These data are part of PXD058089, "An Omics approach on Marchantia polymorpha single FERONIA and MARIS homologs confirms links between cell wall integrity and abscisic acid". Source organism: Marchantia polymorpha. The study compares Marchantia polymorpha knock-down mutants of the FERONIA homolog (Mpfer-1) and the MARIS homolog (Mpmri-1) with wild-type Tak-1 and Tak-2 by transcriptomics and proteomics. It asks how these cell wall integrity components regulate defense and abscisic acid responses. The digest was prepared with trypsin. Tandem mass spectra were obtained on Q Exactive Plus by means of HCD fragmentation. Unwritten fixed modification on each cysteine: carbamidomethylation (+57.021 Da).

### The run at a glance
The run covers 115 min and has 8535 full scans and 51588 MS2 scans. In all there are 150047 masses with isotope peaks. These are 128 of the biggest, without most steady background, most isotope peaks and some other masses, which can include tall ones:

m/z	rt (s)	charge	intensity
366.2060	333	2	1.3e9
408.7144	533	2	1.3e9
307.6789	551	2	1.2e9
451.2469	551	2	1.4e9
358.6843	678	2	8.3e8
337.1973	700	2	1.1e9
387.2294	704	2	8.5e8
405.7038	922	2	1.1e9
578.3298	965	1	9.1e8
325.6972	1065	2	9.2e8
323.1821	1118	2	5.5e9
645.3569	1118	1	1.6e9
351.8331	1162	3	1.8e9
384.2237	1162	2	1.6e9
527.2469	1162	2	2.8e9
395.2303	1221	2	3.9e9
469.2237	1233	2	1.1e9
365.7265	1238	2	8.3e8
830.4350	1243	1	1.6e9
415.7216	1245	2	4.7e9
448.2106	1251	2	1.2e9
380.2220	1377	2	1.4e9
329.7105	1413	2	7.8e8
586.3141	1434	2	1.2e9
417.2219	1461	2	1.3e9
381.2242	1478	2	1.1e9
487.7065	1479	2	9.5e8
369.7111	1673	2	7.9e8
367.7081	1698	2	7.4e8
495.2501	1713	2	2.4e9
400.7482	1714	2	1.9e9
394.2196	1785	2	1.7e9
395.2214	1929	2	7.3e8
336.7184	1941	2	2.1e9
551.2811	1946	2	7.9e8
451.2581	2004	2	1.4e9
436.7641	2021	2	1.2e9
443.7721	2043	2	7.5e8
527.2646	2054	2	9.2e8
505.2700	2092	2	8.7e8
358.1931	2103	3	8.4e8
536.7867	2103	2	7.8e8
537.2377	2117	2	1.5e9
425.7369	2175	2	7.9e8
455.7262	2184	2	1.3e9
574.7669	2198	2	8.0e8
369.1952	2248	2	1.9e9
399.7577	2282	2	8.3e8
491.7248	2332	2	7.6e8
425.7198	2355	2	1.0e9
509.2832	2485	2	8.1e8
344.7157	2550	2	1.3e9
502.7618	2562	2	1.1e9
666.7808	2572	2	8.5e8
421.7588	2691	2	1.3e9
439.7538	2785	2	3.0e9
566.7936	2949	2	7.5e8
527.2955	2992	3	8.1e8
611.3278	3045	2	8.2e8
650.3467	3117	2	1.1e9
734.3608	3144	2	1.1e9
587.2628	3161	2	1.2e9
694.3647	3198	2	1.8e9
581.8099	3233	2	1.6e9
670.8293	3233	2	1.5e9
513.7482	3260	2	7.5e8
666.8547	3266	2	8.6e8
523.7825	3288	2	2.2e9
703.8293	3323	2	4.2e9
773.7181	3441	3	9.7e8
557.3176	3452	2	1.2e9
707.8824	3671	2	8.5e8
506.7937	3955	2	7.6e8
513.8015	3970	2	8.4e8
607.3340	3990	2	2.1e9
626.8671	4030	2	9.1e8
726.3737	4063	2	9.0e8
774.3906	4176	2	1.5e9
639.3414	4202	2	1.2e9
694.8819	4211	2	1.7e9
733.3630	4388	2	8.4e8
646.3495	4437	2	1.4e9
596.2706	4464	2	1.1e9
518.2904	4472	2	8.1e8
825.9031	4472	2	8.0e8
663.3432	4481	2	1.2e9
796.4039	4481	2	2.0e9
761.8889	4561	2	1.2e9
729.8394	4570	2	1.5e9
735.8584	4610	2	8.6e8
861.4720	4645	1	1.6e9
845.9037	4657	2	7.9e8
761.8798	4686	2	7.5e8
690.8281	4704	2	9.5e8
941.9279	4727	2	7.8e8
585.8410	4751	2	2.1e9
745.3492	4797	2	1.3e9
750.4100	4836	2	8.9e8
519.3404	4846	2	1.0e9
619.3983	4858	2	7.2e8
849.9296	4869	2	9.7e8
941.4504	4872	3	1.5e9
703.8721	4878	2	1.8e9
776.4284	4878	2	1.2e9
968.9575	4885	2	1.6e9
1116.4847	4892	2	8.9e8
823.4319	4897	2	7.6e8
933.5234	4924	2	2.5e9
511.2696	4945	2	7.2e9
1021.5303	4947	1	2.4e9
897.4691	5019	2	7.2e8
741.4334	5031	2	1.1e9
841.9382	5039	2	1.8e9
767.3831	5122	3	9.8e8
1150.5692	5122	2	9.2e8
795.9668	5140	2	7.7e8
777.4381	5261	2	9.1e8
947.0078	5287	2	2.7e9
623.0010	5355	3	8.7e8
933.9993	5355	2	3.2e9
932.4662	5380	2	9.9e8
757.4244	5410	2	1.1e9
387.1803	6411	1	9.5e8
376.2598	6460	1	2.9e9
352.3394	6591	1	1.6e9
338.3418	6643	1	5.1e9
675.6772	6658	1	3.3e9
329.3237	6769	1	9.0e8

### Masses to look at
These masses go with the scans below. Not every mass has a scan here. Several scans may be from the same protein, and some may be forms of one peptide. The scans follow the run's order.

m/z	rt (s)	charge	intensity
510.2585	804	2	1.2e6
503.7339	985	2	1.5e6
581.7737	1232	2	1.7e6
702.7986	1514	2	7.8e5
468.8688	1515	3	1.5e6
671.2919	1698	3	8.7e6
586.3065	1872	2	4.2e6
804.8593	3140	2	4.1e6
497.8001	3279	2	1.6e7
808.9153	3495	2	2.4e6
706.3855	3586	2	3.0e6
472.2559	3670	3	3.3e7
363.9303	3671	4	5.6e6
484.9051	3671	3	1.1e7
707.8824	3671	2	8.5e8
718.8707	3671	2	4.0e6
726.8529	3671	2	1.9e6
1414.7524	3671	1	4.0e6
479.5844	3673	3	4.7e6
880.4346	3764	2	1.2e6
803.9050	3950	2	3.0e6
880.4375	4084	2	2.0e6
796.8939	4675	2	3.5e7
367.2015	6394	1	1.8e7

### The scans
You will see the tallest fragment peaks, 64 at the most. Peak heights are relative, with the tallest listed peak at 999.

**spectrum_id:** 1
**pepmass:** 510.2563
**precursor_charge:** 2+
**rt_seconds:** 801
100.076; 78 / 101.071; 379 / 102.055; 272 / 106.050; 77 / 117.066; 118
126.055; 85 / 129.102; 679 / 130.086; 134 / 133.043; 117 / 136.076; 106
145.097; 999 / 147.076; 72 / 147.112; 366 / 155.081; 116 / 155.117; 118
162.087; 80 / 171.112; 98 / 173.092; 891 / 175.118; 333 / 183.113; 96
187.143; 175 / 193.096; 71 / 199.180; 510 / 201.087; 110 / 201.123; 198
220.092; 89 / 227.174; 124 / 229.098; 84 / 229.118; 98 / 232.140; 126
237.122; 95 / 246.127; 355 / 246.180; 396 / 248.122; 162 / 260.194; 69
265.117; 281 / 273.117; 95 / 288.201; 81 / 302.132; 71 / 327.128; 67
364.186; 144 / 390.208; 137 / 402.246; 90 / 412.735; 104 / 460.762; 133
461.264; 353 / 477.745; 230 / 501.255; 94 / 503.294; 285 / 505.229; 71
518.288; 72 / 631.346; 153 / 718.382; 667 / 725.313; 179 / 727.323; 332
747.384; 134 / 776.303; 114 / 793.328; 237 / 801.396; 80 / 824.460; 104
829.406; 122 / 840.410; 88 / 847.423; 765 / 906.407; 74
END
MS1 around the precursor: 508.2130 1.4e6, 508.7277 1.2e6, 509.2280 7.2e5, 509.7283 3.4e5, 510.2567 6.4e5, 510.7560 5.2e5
Marked peaks:
- 175.118: y1
- 288.201: y2
- 402.246: y3
- 503.294: y4
- 631.346: y5
- 718.382: y6
- 847.423: y7
- 173.092: b2
- 302.132: b3
- 829.406: y7-18
- 155.081: b2-18
- 145.097: a2
- 501.255: parent-18^2
- 101.071: immonium Q
- 102.055: immonium E
Rank 1: TAESQTNLR, strong

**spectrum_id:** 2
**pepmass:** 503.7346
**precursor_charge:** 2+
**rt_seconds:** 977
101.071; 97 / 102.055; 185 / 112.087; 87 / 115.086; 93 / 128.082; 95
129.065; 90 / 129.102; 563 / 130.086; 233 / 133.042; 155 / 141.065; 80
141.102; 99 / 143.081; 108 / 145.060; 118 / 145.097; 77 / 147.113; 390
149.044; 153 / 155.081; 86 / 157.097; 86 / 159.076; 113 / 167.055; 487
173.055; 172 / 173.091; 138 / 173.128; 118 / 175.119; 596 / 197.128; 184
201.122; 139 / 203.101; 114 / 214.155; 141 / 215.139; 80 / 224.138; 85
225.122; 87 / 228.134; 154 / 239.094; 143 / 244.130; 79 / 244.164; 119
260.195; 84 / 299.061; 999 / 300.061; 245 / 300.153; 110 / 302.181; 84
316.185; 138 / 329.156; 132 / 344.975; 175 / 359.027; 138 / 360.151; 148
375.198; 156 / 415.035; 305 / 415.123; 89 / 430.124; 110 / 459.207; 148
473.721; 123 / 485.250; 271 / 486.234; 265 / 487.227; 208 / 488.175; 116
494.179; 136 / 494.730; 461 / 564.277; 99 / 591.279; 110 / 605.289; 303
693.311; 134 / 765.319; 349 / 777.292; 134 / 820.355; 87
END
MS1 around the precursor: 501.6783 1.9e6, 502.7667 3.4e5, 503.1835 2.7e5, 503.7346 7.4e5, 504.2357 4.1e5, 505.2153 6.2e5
Marked peaks:
- 175.119: y1
- 375.198: y3
- 605.289: y5
- 765.319: y6
- 486.234: y4-18
- 224.138: b2-18
- 225.122: b2-17
- 101.071: a1
- 214.155: a2
- 494.730: parent-18^2
- 102.055: immonium E
- 112.087: immonium R-17
- 133.042: immonium C(cam)
Rank 1: QLCTEAER, moderate

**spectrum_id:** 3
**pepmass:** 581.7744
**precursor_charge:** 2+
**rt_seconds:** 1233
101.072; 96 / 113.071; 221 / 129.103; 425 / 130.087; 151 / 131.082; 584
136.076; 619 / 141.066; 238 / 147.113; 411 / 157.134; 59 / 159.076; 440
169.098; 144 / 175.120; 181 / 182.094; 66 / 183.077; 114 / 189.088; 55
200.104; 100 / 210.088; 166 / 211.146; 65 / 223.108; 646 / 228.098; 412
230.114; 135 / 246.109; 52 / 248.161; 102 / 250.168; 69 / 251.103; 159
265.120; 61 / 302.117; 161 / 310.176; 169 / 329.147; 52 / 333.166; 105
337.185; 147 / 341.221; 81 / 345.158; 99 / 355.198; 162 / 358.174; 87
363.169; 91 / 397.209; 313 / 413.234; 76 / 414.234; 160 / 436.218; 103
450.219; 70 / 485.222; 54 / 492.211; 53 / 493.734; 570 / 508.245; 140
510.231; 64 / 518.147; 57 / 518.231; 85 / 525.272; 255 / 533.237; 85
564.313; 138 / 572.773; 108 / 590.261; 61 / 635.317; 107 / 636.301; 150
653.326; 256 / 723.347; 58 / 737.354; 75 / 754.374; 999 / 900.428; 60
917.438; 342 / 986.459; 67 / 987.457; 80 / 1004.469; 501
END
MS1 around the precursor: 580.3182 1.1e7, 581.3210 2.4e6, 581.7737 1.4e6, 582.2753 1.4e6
Marked peaks:
- 147.113: y1
- 310.176: y2
- 397.209: y3
- 525.272: y4
- 653.326: y5
- 754.374: y6
- 917.438: y7
- 1004.469: y8
- 159.076: b2
- 246.109: b3
- 129.103: y1-18
- 130.087: y1-17
- 508.245: y4-17
- 635.317: y5-18
- 636.301: y5-17
- 737.354: y6-17
- 450.219: y7-18^2
- 986.459: y8-18
- 493.734: y8-18^2
- 141.066: b2-18
- 228.098: b3-18
- 492.211: b5-18
- 131.082: a2
- 572.773: parent-18^2
- 189.088: int(TS)
- 223.108: int(SY-28)
- 230.114: int(TQ)
- 251.103: int(SY)
- 265.120: int(YT)
- 358.174: int(TQQ)
- 101.072: immonium Q
- 136.076: immonium Y
- 987.457: y8-18+i
Rank 1: GTSYTQQSYK, very strong

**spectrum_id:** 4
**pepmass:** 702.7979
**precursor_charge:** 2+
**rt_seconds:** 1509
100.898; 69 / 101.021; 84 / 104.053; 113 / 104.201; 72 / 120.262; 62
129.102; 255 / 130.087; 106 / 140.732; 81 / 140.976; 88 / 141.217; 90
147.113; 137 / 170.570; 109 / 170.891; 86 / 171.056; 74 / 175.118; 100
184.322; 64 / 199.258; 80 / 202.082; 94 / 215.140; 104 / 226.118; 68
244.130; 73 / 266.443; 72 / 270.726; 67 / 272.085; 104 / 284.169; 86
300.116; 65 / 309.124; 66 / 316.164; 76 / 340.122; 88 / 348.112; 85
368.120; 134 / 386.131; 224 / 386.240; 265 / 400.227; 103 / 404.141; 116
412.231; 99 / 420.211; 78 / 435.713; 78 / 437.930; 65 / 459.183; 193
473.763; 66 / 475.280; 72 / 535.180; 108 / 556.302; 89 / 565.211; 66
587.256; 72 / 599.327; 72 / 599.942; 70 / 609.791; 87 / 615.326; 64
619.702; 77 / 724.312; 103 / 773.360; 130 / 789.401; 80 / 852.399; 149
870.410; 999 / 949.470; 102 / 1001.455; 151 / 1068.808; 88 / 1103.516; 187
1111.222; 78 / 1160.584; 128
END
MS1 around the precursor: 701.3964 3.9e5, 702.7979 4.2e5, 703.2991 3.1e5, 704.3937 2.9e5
Marked peaks:
- 147.113: y1
- 284.169: y2
- 412.231: y3
- 773.360: y6
- 870.410: y7
- 435.713: y7^2
- 1001.455: y8
- 202.082: b3
- 404.141: b5
- 535.180: b6
- 129.102: y1-18
- 130.087: y1-17
- 852.399: y7-18
- 386.131: b5-18
- 724.312: int(PTEMQH)
- 104.053: immonium M
Rank 1: GGSSDMPTEMQHK, very strong

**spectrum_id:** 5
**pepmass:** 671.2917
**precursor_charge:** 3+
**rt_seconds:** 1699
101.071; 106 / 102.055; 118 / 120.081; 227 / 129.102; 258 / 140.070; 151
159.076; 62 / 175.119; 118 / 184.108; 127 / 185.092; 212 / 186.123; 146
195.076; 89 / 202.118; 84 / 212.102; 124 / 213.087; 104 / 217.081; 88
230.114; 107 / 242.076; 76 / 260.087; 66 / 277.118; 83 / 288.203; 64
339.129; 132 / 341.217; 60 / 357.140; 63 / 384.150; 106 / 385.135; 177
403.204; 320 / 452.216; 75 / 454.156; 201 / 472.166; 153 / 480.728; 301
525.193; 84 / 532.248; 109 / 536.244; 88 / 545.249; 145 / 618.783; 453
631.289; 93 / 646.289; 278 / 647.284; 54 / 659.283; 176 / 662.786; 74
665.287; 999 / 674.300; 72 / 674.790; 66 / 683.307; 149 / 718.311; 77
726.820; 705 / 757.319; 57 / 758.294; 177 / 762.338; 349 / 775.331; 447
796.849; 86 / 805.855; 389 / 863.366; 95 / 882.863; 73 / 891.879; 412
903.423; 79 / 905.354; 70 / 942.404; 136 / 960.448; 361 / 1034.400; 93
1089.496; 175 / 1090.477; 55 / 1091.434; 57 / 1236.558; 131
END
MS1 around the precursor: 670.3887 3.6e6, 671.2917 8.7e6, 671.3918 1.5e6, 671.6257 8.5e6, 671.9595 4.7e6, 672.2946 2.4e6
Marked peaks:
- 175.119: y1
- 403.204: y4
- 532.248: y5
- 646.289: y6
- 775.331: y7
- 903.423: y8
- 452.216: y8^2
- 960.448: y9
- 480.728: y9^2
- 1089.496: y10
- 545.249: y10^2
- 1236.558: y11
- 618.783: y11^2
- 683.307: y12^2
- 726.820: y13^2
- 762.338: y14^2
- 805.855: y15^2
- 863.366: y16^2
- 891.879: y17^2
- 942.404: y18^2
- 230.114: b2
- 757.319: y7-18
- 536.244: y10-18^2
- 674.300: y12-18^2
- 718.311: y13-17^2
- 796.849: y15-18^2
- 212.102: b2-18
- 213.087: b2-17
- 384.150: b4-18
- 385.135: b4-17
- 472.166: b5-17
- 758.294: b8-18
- 905.354: b9-18
- 1034.400: b10-18
- 1091.434: b11-18
- 674.790: b13-18^2
- 101.071: a1
- 202.118: a2
- 665.287: parent-18^3
- 159.076: int(TG)
- 186.123: int(GK)
- 217.081: int(SE)
- 242.076: int(GDS-18)
- 260.087: int(GDS)
- 277.118: int(EF)
- 102.055: immonium E
- 120.081: immonium F
Rank 1: QTGDSASEFEGKENEGGNR, very strong

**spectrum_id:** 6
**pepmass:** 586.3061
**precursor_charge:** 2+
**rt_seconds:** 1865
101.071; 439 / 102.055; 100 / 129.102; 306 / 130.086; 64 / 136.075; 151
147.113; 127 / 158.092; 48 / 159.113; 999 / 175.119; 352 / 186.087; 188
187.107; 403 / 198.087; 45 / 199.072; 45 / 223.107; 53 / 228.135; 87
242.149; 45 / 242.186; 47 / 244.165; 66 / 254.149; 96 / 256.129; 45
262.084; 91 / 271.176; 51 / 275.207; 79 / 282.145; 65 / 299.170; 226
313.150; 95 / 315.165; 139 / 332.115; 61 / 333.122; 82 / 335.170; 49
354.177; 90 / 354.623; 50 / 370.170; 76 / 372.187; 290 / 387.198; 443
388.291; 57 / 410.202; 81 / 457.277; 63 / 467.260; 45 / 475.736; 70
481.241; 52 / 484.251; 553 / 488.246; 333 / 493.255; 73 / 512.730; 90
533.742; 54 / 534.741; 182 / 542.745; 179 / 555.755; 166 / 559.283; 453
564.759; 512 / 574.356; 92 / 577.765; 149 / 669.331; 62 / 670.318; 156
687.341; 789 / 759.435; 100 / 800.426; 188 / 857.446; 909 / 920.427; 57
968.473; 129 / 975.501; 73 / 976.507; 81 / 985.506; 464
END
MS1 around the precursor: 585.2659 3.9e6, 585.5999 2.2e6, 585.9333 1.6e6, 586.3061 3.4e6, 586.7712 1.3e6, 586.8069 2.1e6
Marked peaks:
- 175.119: y1
- 387.198: y3
- 488.246: y4
- 559.283: y5
- 687.341: y6
- 800.426: y7
- 857.446: y8
- 985.506: y9
- 493.255: y9^2
- 187.107: b2
- 315.165: b3
- 372.187: b4
- 158.092: y1-17
- 370.170: y3-17
- 669.331: y6-18
- 670.318: y6-17
- 335.170: y6-18^2
- 968.473: y9-17
- 484.251: y9-18^2
- 354.177: b4-18
- 467.260: b5-18
- 159.113: a2
- 186.087: int(QG)
- 228.135: int(VQ)
- 242.149: int(IQ)
- 299.170: int(QGI)
- 101.071: immonium Q
Rank 1: SVQGIQATPDR, very strong
Another precursor seems to contribute: M[+15.9949]NAM[+15.9949]NNASENAADLKK (3+, m/z 585.27): y1 147.113, b2 262.084, y2 275.207, b3 333.122, y3 388.291, y5 574.356, y7 759.435

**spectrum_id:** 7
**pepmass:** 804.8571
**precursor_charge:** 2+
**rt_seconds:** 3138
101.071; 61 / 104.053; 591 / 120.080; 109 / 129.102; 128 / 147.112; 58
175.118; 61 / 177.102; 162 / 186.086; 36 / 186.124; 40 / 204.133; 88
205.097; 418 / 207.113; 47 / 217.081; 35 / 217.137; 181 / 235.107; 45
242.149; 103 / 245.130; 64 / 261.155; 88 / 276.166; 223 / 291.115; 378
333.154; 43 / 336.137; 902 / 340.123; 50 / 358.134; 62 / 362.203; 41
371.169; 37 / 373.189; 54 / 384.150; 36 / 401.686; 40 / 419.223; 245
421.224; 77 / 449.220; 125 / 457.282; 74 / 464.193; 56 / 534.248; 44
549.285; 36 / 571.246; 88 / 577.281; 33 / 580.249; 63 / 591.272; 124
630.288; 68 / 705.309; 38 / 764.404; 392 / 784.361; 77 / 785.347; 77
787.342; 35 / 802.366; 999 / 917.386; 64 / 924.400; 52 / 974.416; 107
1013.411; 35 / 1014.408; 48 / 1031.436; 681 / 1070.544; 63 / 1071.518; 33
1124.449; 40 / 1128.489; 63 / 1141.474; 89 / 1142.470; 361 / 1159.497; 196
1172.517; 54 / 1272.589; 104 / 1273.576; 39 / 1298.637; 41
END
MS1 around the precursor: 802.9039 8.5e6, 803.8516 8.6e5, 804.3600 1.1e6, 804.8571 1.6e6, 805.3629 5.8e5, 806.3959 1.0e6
Marked peaks:
- 147.112: y1
- 204.133: y2
- 261.155: y3
- 362.203: y4
- 419.223: y5
- 534.248: y6
- 591.272: y7
- 705.309: y8
- 802.366: y9
- 401.686: y9^2
- 917.386: y10
- 974.416: y11
- 1031.436: y12
- 1159.497: y13
- 580.249: y13^2
- 1272.589: y14
- 205.097: b2
- 336.137: b3
- 449.220: b4
- 577.281: b5
- 129.102: y1-18
- 186.124: y2-18
- 784.361: y9-18
- 785.347: y9-17
- 1014.408: y12-17
- 1141.474: y13-18
- 1142.470: y13-17
- 571.246: y13-18^2
- 177.102: a2
- 421.224: a4
- 549.285: a5
- 186.086: int(QG)
- 217.137: int(MI-28)
- 242.149: int(IQ)
- 245.130: int(MI)
- 358.134: int(QGGD)
- 373.189: int(MIQ)
- 384.150: int(GDPN)
- 101.071: immonium Q
- 104.053: immonium M
- 120.080: immonium F
Rank 1: GFMIQGGDPNGDGTGGK isolated at M+1, strong

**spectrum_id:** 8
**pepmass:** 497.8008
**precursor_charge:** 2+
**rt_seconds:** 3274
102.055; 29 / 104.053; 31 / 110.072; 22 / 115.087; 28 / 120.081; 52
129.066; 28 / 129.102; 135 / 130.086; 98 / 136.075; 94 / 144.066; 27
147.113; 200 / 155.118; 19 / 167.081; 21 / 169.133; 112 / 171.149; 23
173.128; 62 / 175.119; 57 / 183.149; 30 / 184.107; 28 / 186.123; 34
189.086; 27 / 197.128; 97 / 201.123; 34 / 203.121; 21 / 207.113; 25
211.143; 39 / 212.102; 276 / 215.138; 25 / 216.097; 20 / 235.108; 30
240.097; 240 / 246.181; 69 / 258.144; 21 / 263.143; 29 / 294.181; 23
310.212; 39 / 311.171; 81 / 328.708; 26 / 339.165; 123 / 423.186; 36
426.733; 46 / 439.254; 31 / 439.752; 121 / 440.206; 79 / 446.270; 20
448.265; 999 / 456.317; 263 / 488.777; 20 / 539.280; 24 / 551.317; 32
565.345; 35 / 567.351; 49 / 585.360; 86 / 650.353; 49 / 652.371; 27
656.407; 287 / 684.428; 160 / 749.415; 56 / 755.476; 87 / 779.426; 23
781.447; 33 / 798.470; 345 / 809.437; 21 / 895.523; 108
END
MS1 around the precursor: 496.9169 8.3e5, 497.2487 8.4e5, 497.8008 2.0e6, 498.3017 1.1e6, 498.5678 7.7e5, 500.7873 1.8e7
Marked peaks:
- 147.113: y1
- 246.181: y2
- 456.317: y4
- 585.360: y5
- 684.428: y6
- 798.470: y7
- 895.523: y8
- 448.265: y8^2
- 197.128: b2
- 311.171: b3
- 539.280: b5
- 749.415: b7
- 129.102: y1-18
- 130.086: y1-17
- 567.351: y5-18
- 781.447: y7-17
- 439.752: y8-17^2
- 169.133: a2
- 183.149: int(PL-28)
- 184.107: int(PN-28)
- 211.143: int(PL)
- 212.102: int(PN)
- 310.212: int(PLV)
- 439.254: int(VEPL)
- 650.353: int(PNVEPL)
- 102.055: immonium E
Rank 1: VPNVEPLVK, very strong

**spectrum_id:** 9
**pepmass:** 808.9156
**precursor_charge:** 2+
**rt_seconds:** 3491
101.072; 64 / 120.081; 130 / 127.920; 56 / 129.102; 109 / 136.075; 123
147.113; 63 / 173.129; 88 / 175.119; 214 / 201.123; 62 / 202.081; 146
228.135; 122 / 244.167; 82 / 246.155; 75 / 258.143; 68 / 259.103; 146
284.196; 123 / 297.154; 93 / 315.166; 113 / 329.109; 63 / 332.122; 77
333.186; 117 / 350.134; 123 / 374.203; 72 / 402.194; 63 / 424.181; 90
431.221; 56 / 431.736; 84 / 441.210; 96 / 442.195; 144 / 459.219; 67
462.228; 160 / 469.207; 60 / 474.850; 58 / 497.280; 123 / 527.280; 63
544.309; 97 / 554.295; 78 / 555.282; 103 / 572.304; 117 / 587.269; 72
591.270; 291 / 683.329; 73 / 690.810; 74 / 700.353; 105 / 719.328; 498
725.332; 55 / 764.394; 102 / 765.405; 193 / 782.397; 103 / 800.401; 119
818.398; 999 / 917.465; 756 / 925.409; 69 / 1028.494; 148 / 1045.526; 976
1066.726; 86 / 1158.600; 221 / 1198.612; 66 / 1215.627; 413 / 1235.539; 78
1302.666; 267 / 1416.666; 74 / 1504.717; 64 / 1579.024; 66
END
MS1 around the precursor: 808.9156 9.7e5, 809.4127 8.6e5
Marked peaks:
- 175.119: y1
- 246.155: y2
- 333.186: y3
- 462.228: y4
- 591.270: y5
- 719.328: y6
- 818.398: y7
- 917.465: y8
- 1045.526: y9
- 1158.600: y10
- 1215.627: y11
- 1302.666: y12
- 201.123: b2
- 315.166: b3
- 402.194: b4
- 459.219: b5
- 572.304: b6
- 700.353: b7
- 1028.494: y9-17
- 1198.612: y11-17
- 297.154: b3-18
- 441.210: b5-18
- 442.195: b5-17
- 554.295: b6-18
- 555.282: b6-17
- 683.329: b7-17
- 782.397: b8-17
- 173.129: a2
- 374.203: a4
- 431.221: a5
- 544.309: a6
- 800.401: parent-17^2
- 202.081: int(SN)
- 228.135: int(QV)
- 258.143: int(SGL)
- 259.103: int(NSG)
- 101.072: immonium Q
Rank 1: LSNSGLQVVQEESAR, very strong

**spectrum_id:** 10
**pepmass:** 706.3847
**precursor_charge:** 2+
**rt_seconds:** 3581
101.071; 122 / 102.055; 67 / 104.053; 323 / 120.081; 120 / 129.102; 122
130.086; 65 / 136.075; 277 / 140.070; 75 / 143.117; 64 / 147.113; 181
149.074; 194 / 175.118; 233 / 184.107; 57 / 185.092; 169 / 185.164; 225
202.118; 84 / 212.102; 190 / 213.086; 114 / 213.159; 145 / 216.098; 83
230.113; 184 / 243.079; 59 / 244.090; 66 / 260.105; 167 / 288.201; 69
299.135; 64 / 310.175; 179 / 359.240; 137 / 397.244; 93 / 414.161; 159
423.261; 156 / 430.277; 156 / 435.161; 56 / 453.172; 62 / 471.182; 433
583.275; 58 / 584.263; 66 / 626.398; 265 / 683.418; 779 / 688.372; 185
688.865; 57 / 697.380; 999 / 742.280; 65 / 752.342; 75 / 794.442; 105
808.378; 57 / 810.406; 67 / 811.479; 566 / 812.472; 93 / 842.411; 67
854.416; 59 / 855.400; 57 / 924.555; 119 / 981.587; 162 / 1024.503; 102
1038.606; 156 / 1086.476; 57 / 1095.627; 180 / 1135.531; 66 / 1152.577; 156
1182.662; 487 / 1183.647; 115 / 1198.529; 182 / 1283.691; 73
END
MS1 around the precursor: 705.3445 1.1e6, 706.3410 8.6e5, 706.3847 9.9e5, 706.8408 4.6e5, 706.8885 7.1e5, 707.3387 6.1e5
Marked peaks:
- 175.118: y1
- 288.201: y2
- 359.240: y3
- 430.277: y4
- 626.398: y6
- 683.418: y7
- 811.479: y8
- 924.555: y9
- 981.587: y10
- 1038.606: y11
- 1095.627: y12
- 1182.662: y13
- 1283.691: y14
- 230.113: b2
- 794.442: y8-17
- 212.102: b2-18
- 213.086: b2-17
- 299.135: b3-18
- 414.161: b5-17
- 471.182: b6-17
- 584.263: b7-17
- 101.071: a1
- 202.118: a2
- 697.380: parent-18^2
Rank 1: QTSGGGLQGPVAALR, very strong

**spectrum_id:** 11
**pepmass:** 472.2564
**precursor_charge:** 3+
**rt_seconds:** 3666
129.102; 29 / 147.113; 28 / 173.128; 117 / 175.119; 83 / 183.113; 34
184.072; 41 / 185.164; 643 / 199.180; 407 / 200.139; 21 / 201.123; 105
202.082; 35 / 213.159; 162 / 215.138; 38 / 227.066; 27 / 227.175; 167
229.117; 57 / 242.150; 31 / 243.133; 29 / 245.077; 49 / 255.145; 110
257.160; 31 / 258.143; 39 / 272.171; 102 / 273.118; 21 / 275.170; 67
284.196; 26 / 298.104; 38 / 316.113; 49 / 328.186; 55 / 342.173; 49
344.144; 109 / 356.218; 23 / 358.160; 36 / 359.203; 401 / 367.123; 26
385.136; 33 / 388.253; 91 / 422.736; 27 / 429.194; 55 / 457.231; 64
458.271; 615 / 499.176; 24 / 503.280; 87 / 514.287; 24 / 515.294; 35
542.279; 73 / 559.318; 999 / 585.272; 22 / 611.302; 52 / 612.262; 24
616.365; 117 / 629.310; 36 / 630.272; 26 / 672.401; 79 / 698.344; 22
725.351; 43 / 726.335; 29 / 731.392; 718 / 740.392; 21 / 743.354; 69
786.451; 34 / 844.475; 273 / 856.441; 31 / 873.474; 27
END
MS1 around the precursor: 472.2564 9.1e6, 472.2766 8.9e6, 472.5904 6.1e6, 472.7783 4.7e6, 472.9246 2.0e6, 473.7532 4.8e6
Marked peaks:
- 175.119: y1
- 272.171: y2
- 359.203: y3
- 458.271: y4
- 559.318: y5
- 672.401: y6
- 786.451: y7
- 873.474: y8
- 227.175: b2
- 356.218: b3
- 542.279: b5
- 629.310: b6
- 743.354: b7
- 856.441: b8
- 255.145: y2-17
- 342.173: y3-17
- 611.302: b6-18
- 725.351: b7-18
- 726.335: b7-17
- 199.180: a2
- 514.287: a5
- 173.128: int(TV-28)
- 183.113: int(TV-18)
- 184.072: int(SN-18)
- 201.123: int(TV)
- 202.082: int(SN)
- 215.138: int(IT)
- 227.066: int(ED-18)
- 243.133: int(IE)
- 245.077: int(ED)
- 273.118: int(ASN)
- 298.104: int(EDA-18)
- 316.113: int(EDA)
- 358.160: int(IED)
- 429.194: int(IEDA)
Rank 1: LIEDASNITVSPR, very strong
Another precursor seems to contribute: VLDIDLQK (2+, m/z 472.28): y1 147.113, b2 213.159, y2 275.170, b3 328.186, y3 388.253, y4 503.280, y5 616.365, y6 731.392, y7 844.475

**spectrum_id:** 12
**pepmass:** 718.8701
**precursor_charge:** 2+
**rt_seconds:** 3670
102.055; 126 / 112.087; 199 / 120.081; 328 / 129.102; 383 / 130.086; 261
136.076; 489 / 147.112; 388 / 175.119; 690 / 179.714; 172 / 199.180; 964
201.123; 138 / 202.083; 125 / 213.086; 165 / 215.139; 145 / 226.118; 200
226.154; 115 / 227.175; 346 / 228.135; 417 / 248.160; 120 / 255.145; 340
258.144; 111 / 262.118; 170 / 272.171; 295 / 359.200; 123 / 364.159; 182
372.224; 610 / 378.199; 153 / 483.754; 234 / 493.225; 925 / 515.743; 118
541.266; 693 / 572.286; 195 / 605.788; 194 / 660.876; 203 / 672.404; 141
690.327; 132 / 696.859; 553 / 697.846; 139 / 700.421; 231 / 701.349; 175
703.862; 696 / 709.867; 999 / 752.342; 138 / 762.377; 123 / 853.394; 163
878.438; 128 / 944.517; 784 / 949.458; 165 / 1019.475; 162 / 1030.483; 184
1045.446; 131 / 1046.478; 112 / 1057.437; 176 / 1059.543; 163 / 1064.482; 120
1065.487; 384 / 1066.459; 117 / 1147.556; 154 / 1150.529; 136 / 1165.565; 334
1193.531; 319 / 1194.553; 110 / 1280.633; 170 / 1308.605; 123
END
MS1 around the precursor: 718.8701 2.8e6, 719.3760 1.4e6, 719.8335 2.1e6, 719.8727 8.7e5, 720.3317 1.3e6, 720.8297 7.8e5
Compared with scan 11, the neutral mass is about 21.98 Da heavier. Shared peaks include that scan's b2, y1, y2, y3 and y6. Shifted by that mass: scan 11's b3 to 378.199.
Marked peaks:
- 175.119: y1
- 272.171: y2
- 359.200: y3
- 672.404: y6
- 944.517: y9
- 1059.543: y10
- 605.788: y11^2
- 227.175: b2
- 378.199: b3
- 493.225: b4
- 1165.565: b11
- 255.145: y2-17
- 1193.531: y11-17
- 1147.556: b11-18
- 199.180: a2
- 709.867: parent-18^2
- 112.087: immonium R-17
Rank 1: LIEDASNITVSPR plus a sodium ion in place of a proton (+21.982 Da), site not determined, strong

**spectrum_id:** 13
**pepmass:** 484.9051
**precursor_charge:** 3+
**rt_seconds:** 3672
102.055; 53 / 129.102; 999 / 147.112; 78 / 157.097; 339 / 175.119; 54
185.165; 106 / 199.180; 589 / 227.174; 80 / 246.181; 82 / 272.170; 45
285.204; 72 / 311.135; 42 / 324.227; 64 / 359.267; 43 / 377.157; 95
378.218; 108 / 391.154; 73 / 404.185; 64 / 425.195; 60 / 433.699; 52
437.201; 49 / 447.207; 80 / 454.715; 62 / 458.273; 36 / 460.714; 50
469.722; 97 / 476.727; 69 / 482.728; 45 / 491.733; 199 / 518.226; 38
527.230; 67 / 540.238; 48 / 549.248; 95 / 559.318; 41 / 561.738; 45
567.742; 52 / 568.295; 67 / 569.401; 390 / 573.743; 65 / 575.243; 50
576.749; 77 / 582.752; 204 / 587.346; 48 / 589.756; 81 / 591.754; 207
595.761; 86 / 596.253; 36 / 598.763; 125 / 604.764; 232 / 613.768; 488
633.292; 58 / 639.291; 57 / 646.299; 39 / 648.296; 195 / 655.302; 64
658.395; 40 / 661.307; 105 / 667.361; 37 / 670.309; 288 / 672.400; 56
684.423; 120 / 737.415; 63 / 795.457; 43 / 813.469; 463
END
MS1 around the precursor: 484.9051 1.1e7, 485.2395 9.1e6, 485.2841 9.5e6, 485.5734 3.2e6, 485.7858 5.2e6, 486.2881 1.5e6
Against scan 11, the neutral mass is about 37.95 Da heavier. The peaks in common include scan 11's b2, y1, y2, y4, y5 and y6.
Marked peaks:
- 175.119: y1
- 272.170: y2
- 458.273: y4
- 559.318: y5
- 672.400: y6
- 549.248: y10^2
- 613.768: y11^2
- 670.309: y12^2
- 447.207: y12^3
- 227.174: b2
- 540.238: y10-18^2
- 604.764: y11-18^2
- 661.307: y12-18^2
- 199.180: a2
- 102.055: immonium E
Rank 1: LIEDASNITVSPR and a calcium ion in place of two protons (+37.947 Da), position not fixed by the fragments, strong

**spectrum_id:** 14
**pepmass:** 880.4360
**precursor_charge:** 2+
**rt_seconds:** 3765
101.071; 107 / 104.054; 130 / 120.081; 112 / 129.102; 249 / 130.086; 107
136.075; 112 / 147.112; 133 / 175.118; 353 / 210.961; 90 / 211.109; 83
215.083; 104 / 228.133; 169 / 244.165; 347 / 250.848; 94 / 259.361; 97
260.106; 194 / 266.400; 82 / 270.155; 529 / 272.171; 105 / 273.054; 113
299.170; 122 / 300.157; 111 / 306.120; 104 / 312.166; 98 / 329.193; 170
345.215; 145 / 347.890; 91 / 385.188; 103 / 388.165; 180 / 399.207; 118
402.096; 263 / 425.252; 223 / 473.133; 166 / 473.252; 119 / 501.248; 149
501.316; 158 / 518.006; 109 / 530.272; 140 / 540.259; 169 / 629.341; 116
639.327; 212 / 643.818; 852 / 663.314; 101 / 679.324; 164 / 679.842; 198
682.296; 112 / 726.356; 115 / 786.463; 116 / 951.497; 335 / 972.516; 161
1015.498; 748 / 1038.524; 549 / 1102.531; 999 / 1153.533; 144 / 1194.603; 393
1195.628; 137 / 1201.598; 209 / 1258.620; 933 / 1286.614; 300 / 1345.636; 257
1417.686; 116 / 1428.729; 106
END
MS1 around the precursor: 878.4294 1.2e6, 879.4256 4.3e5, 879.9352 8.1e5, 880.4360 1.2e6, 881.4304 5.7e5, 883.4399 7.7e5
Marked peaks:
- 175.118: y1
- 272.171: y2
- 329.193: y3
- 1015.498: y10
- 1102.531: y11
- 1201.598: y12
- 1258.620: y13
- 1428.729: y15
- 260.106: b3
- 388.165: b5
- 501.248: b6
- 312.166: y3-17
- 951.497: y10-64
- 540.259: b7-18
- 639.327: b8-18
- 726.356: b9-18
- 101.071: a2
- 473.252: a6
- 228.133: int(GLG)
- 299.170: int(AGLG)
- 104.054: immonium M
Rank 1: GAMAGLGVSPSQM[+15.9949]GVAGPR isolated at M+1, very strong

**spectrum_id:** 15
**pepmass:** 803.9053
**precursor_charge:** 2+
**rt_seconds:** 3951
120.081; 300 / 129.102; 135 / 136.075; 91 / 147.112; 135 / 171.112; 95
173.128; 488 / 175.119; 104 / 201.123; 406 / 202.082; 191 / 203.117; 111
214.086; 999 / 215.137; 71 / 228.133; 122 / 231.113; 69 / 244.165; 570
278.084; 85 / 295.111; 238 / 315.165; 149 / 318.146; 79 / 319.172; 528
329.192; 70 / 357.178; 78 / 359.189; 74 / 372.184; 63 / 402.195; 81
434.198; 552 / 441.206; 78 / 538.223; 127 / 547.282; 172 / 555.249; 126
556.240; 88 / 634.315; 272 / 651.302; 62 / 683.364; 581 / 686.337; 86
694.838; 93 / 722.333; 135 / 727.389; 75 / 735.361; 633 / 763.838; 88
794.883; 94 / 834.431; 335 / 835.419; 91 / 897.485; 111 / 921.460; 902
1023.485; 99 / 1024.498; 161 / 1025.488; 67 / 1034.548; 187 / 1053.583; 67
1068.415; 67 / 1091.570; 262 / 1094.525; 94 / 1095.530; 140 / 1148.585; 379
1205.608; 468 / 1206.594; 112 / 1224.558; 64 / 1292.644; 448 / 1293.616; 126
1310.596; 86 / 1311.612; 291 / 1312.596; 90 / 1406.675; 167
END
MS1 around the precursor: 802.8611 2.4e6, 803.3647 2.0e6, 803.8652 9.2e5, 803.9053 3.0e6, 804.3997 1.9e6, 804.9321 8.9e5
Marked peaks:
- 175.119: y1
- 319.172: y3
- 434.198: y4
- 547.282: y5
- 634.315: y6
- 735.361: y7
- 834.431: y8
- 921.460: y9
- 1034.548: y10
- 1091.570: y11
- 1148.585: y12
- 1205.608: y13
- 1292.644: y14
- 1406.675: y15
- 201.123: b2
- 315.165: b3
- 402.195: b4
- 686.337: b8
- 694.838: y15-18^2
- 441.206: b5-18
- 555.249: b7-18
- 556.240: b7-17
- 173.128: a2
- 171.112: int(GL)
- 202.082: int(NS)
- 228.133: int(LN)
- 372.184: int(LNSG)
Rank 1: SLNSGGGLSVTSLN[+0.9840]GSR, very strong

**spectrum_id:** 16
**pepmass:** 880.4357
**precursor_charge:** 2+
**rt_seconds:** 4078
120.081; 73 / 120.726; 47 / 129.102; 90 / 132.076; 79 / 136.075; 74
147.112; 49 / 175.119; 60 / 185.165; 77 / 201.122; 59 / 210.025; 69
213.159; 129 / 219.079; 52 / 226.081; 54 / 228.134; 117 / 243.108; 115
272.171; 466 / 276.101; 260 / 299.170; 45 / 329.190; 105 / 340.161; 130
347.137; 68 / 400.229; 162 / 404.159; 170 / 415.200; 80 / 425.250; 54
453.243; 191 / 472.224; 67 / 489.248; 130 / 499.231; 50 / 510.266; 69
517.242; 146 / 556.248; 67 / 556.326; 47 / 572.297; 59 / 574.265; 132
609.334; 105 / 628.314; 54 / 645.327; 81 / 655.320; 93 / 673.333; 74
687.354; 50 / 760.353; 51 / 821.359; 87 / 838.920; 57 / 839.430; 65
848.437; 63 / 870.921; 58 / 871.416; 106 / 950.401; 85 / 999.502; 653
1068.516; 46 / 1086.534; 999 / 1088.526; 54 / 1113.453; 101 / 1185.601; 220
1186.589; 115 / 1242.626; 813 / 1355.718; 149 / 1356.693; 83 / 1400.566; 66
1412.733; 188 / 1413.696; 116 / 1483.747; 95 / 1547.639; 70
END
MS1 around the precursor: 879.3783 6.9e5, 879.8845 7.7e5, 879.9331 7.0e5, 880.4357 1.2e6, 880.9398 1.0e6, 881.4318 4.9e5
Marked peaks:
- 175.119: y1
- 272.171: y2
- 329.190: y3
- 400.229: y4
- 556.326: y6
- 687.354: y7
- 999.502: y10
- 1086.534: y11
- 1185.601: y12
- 1242.626: y13
- 1355.718: y14
- 1412.733: y15
- 276.101: b3
- 347.137: b4
- 404.159: b5
- 517.242: b6
- 574.265: b7
- 673.333: b8
- 1068.516: y11-18
- 340.161: b5-64
- 453.243: b6-64
- 499.231: b6-18
- 510.266: b7-64
- 556.248: b7-18
- 609.334: b8-64
- 655.320: b8-18
- 489.248: a6
- 870.921: parent-18^2
- 871.416: parent-17^2
- 219.079: int(AM[+15.9949])
- 228.134: int(GLG)
- 299.170: int(AGLG)
Rank 1: GAM[+15.9949]AGLGVSPSQMGVAGPR isolated at M+1, very strong

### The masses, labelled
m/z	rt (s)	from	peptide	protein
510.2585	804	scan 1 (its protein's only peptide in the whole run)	TAESQTNLR	Uncharacterized protein (A0A2R6VY01) (rests on one peptide)
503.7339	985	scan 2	QLCTEAER (uncertain)	Caspase family p20 domain-containing protein (A0AAF6BM77), if the peptide is right
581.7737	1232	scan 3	GTSYTQQSYK	non-specific serine/threonine protein kinase (A0A176VNG9)
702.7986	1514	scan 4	GGSSDMPTEMQHK	NOT2/NOT3/NOT5 C-terminal domain-containing protein (A0AAF6ASJ6)
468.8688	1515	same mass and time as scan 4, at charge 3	GGSSDMPTEMQHK	NOT2/NOT3/NOT5 C-terminal domain-containing protein (A0AAF6ASJ6)
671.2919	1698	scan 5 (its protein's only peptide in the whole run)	QTGDSASEFEGKENEGGNR	Peptidyl-prolyl cis-trans isomerase (A0AAF6BC96) (rests on one peptide)
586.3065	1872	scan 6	SVQGIQATPDR	NOT2/NOT3/NOT5 C-terminal domain-containing protein (A0AAF6ASJ6)
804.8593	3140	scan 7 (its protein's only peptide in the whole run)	GFMIQGGDPNGDGTGGK isolated at M+1	Peptidyl-prolyl cis-trans isomerase (A0AAF6BC96) (rests on one peptide)
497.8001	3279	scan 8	VPNVEPLVK	NOT2/NOT3/NOT5 C-terminal domain-containing protein (A0AAF6ASJ6)
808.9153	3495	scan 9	LSNSGLQVVQEESAR	Caspase family p20 domain-containing protein (A0AAF6BM77)
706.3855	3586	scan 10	QTSGGGLQGPVAALR	NOT2/NOT3/NOT5 C-terminal domain-containing protein (A0AAF6ASJ6)
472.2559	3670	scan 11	LIEDASNITVSPR	Photosystem I reaction center subunit III (A0A176VMU7)
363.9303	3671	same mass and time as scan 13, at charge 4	LIEDASNITVSPR plus a calcium ion in place of two protons (+37.947 Da), site not determined	Photosystem I reaction center subunit III (A0A176VMU7)
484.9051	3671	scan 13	LIEDASNITVSPR + a calcium ion in place of two protons (+37.947 Da) (site open)	Photosystem I reaction center subunit III (A0A176VMU7)
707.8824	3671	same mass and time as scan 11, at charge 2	LIEDASNITVSPR	Photosystem I reaction center subunit III (A0A176VMU7)
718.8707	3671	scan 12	LIEDASNITVSPR with a sodium ion in place of a proton (+21.982 Da) (unlocalised)	Photosystem I reaction center subunit III (A0A176VMU7)
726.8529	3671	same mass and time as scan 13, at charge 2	LIEDASNITVSPR with a calcium ion in place of two protons (+37.947 Da); the site is not settled	Photosystem I reaction center subunit III (A0A176VMU7)
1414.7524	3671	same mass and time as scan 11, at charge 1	LIEDASNITVSPR	Photosystem I reaction center subunit III (A0A176VMU7)
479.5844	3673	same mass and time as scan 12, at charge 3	LIEDASNITVSPR, carrying a sodium ion in place of a proton (+21.982 Da) at an undetermined site	Photosystem I reaction center subunit III (A0A176VMU7)
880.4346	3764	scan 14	GAMAGLGVSPSQM[+15.9949]GVAGPR isolated at M+1	NOT2/NOT3/NOT5 C-terminal domain-containing protein (A0AAF6ASJ6)
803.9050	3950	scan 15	SLNSGGGLSVTSLN[+0.9840]GSR	NOT2/NOT3/NOT5 C-terminal domain-containing protein (A0AAF6ASJ6)
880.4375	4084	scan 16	GAM[+15.9949]AGLGVSPSQMGVAGPR isolated at M+1	NOT2/NOT3/NOT5 C-terminal domain-containing protein (A0AAF6ASJ6)
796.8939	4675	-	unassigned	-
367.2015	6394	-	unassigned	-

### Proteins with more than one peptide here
- Scans 4, 6, 8, 10, 14, 15 and 16: 6 peptides of NOT2/NOT3/NOT5 C-terminal domain-containing protein (Mp_1g21150, A0AAF6ASJ6). These scans cover residues 164-182, 207-223, 329-343, 374-386, 541-551 and 673-681 of its 723 residues.
- Scans 5 and 7: 2 peptides of Peptidyl-prolyl cis-trans isomerase (Mp_4g21320, A0AAF6BC96). These scans cover residues 62-80 and 147-163 of its 255 residues.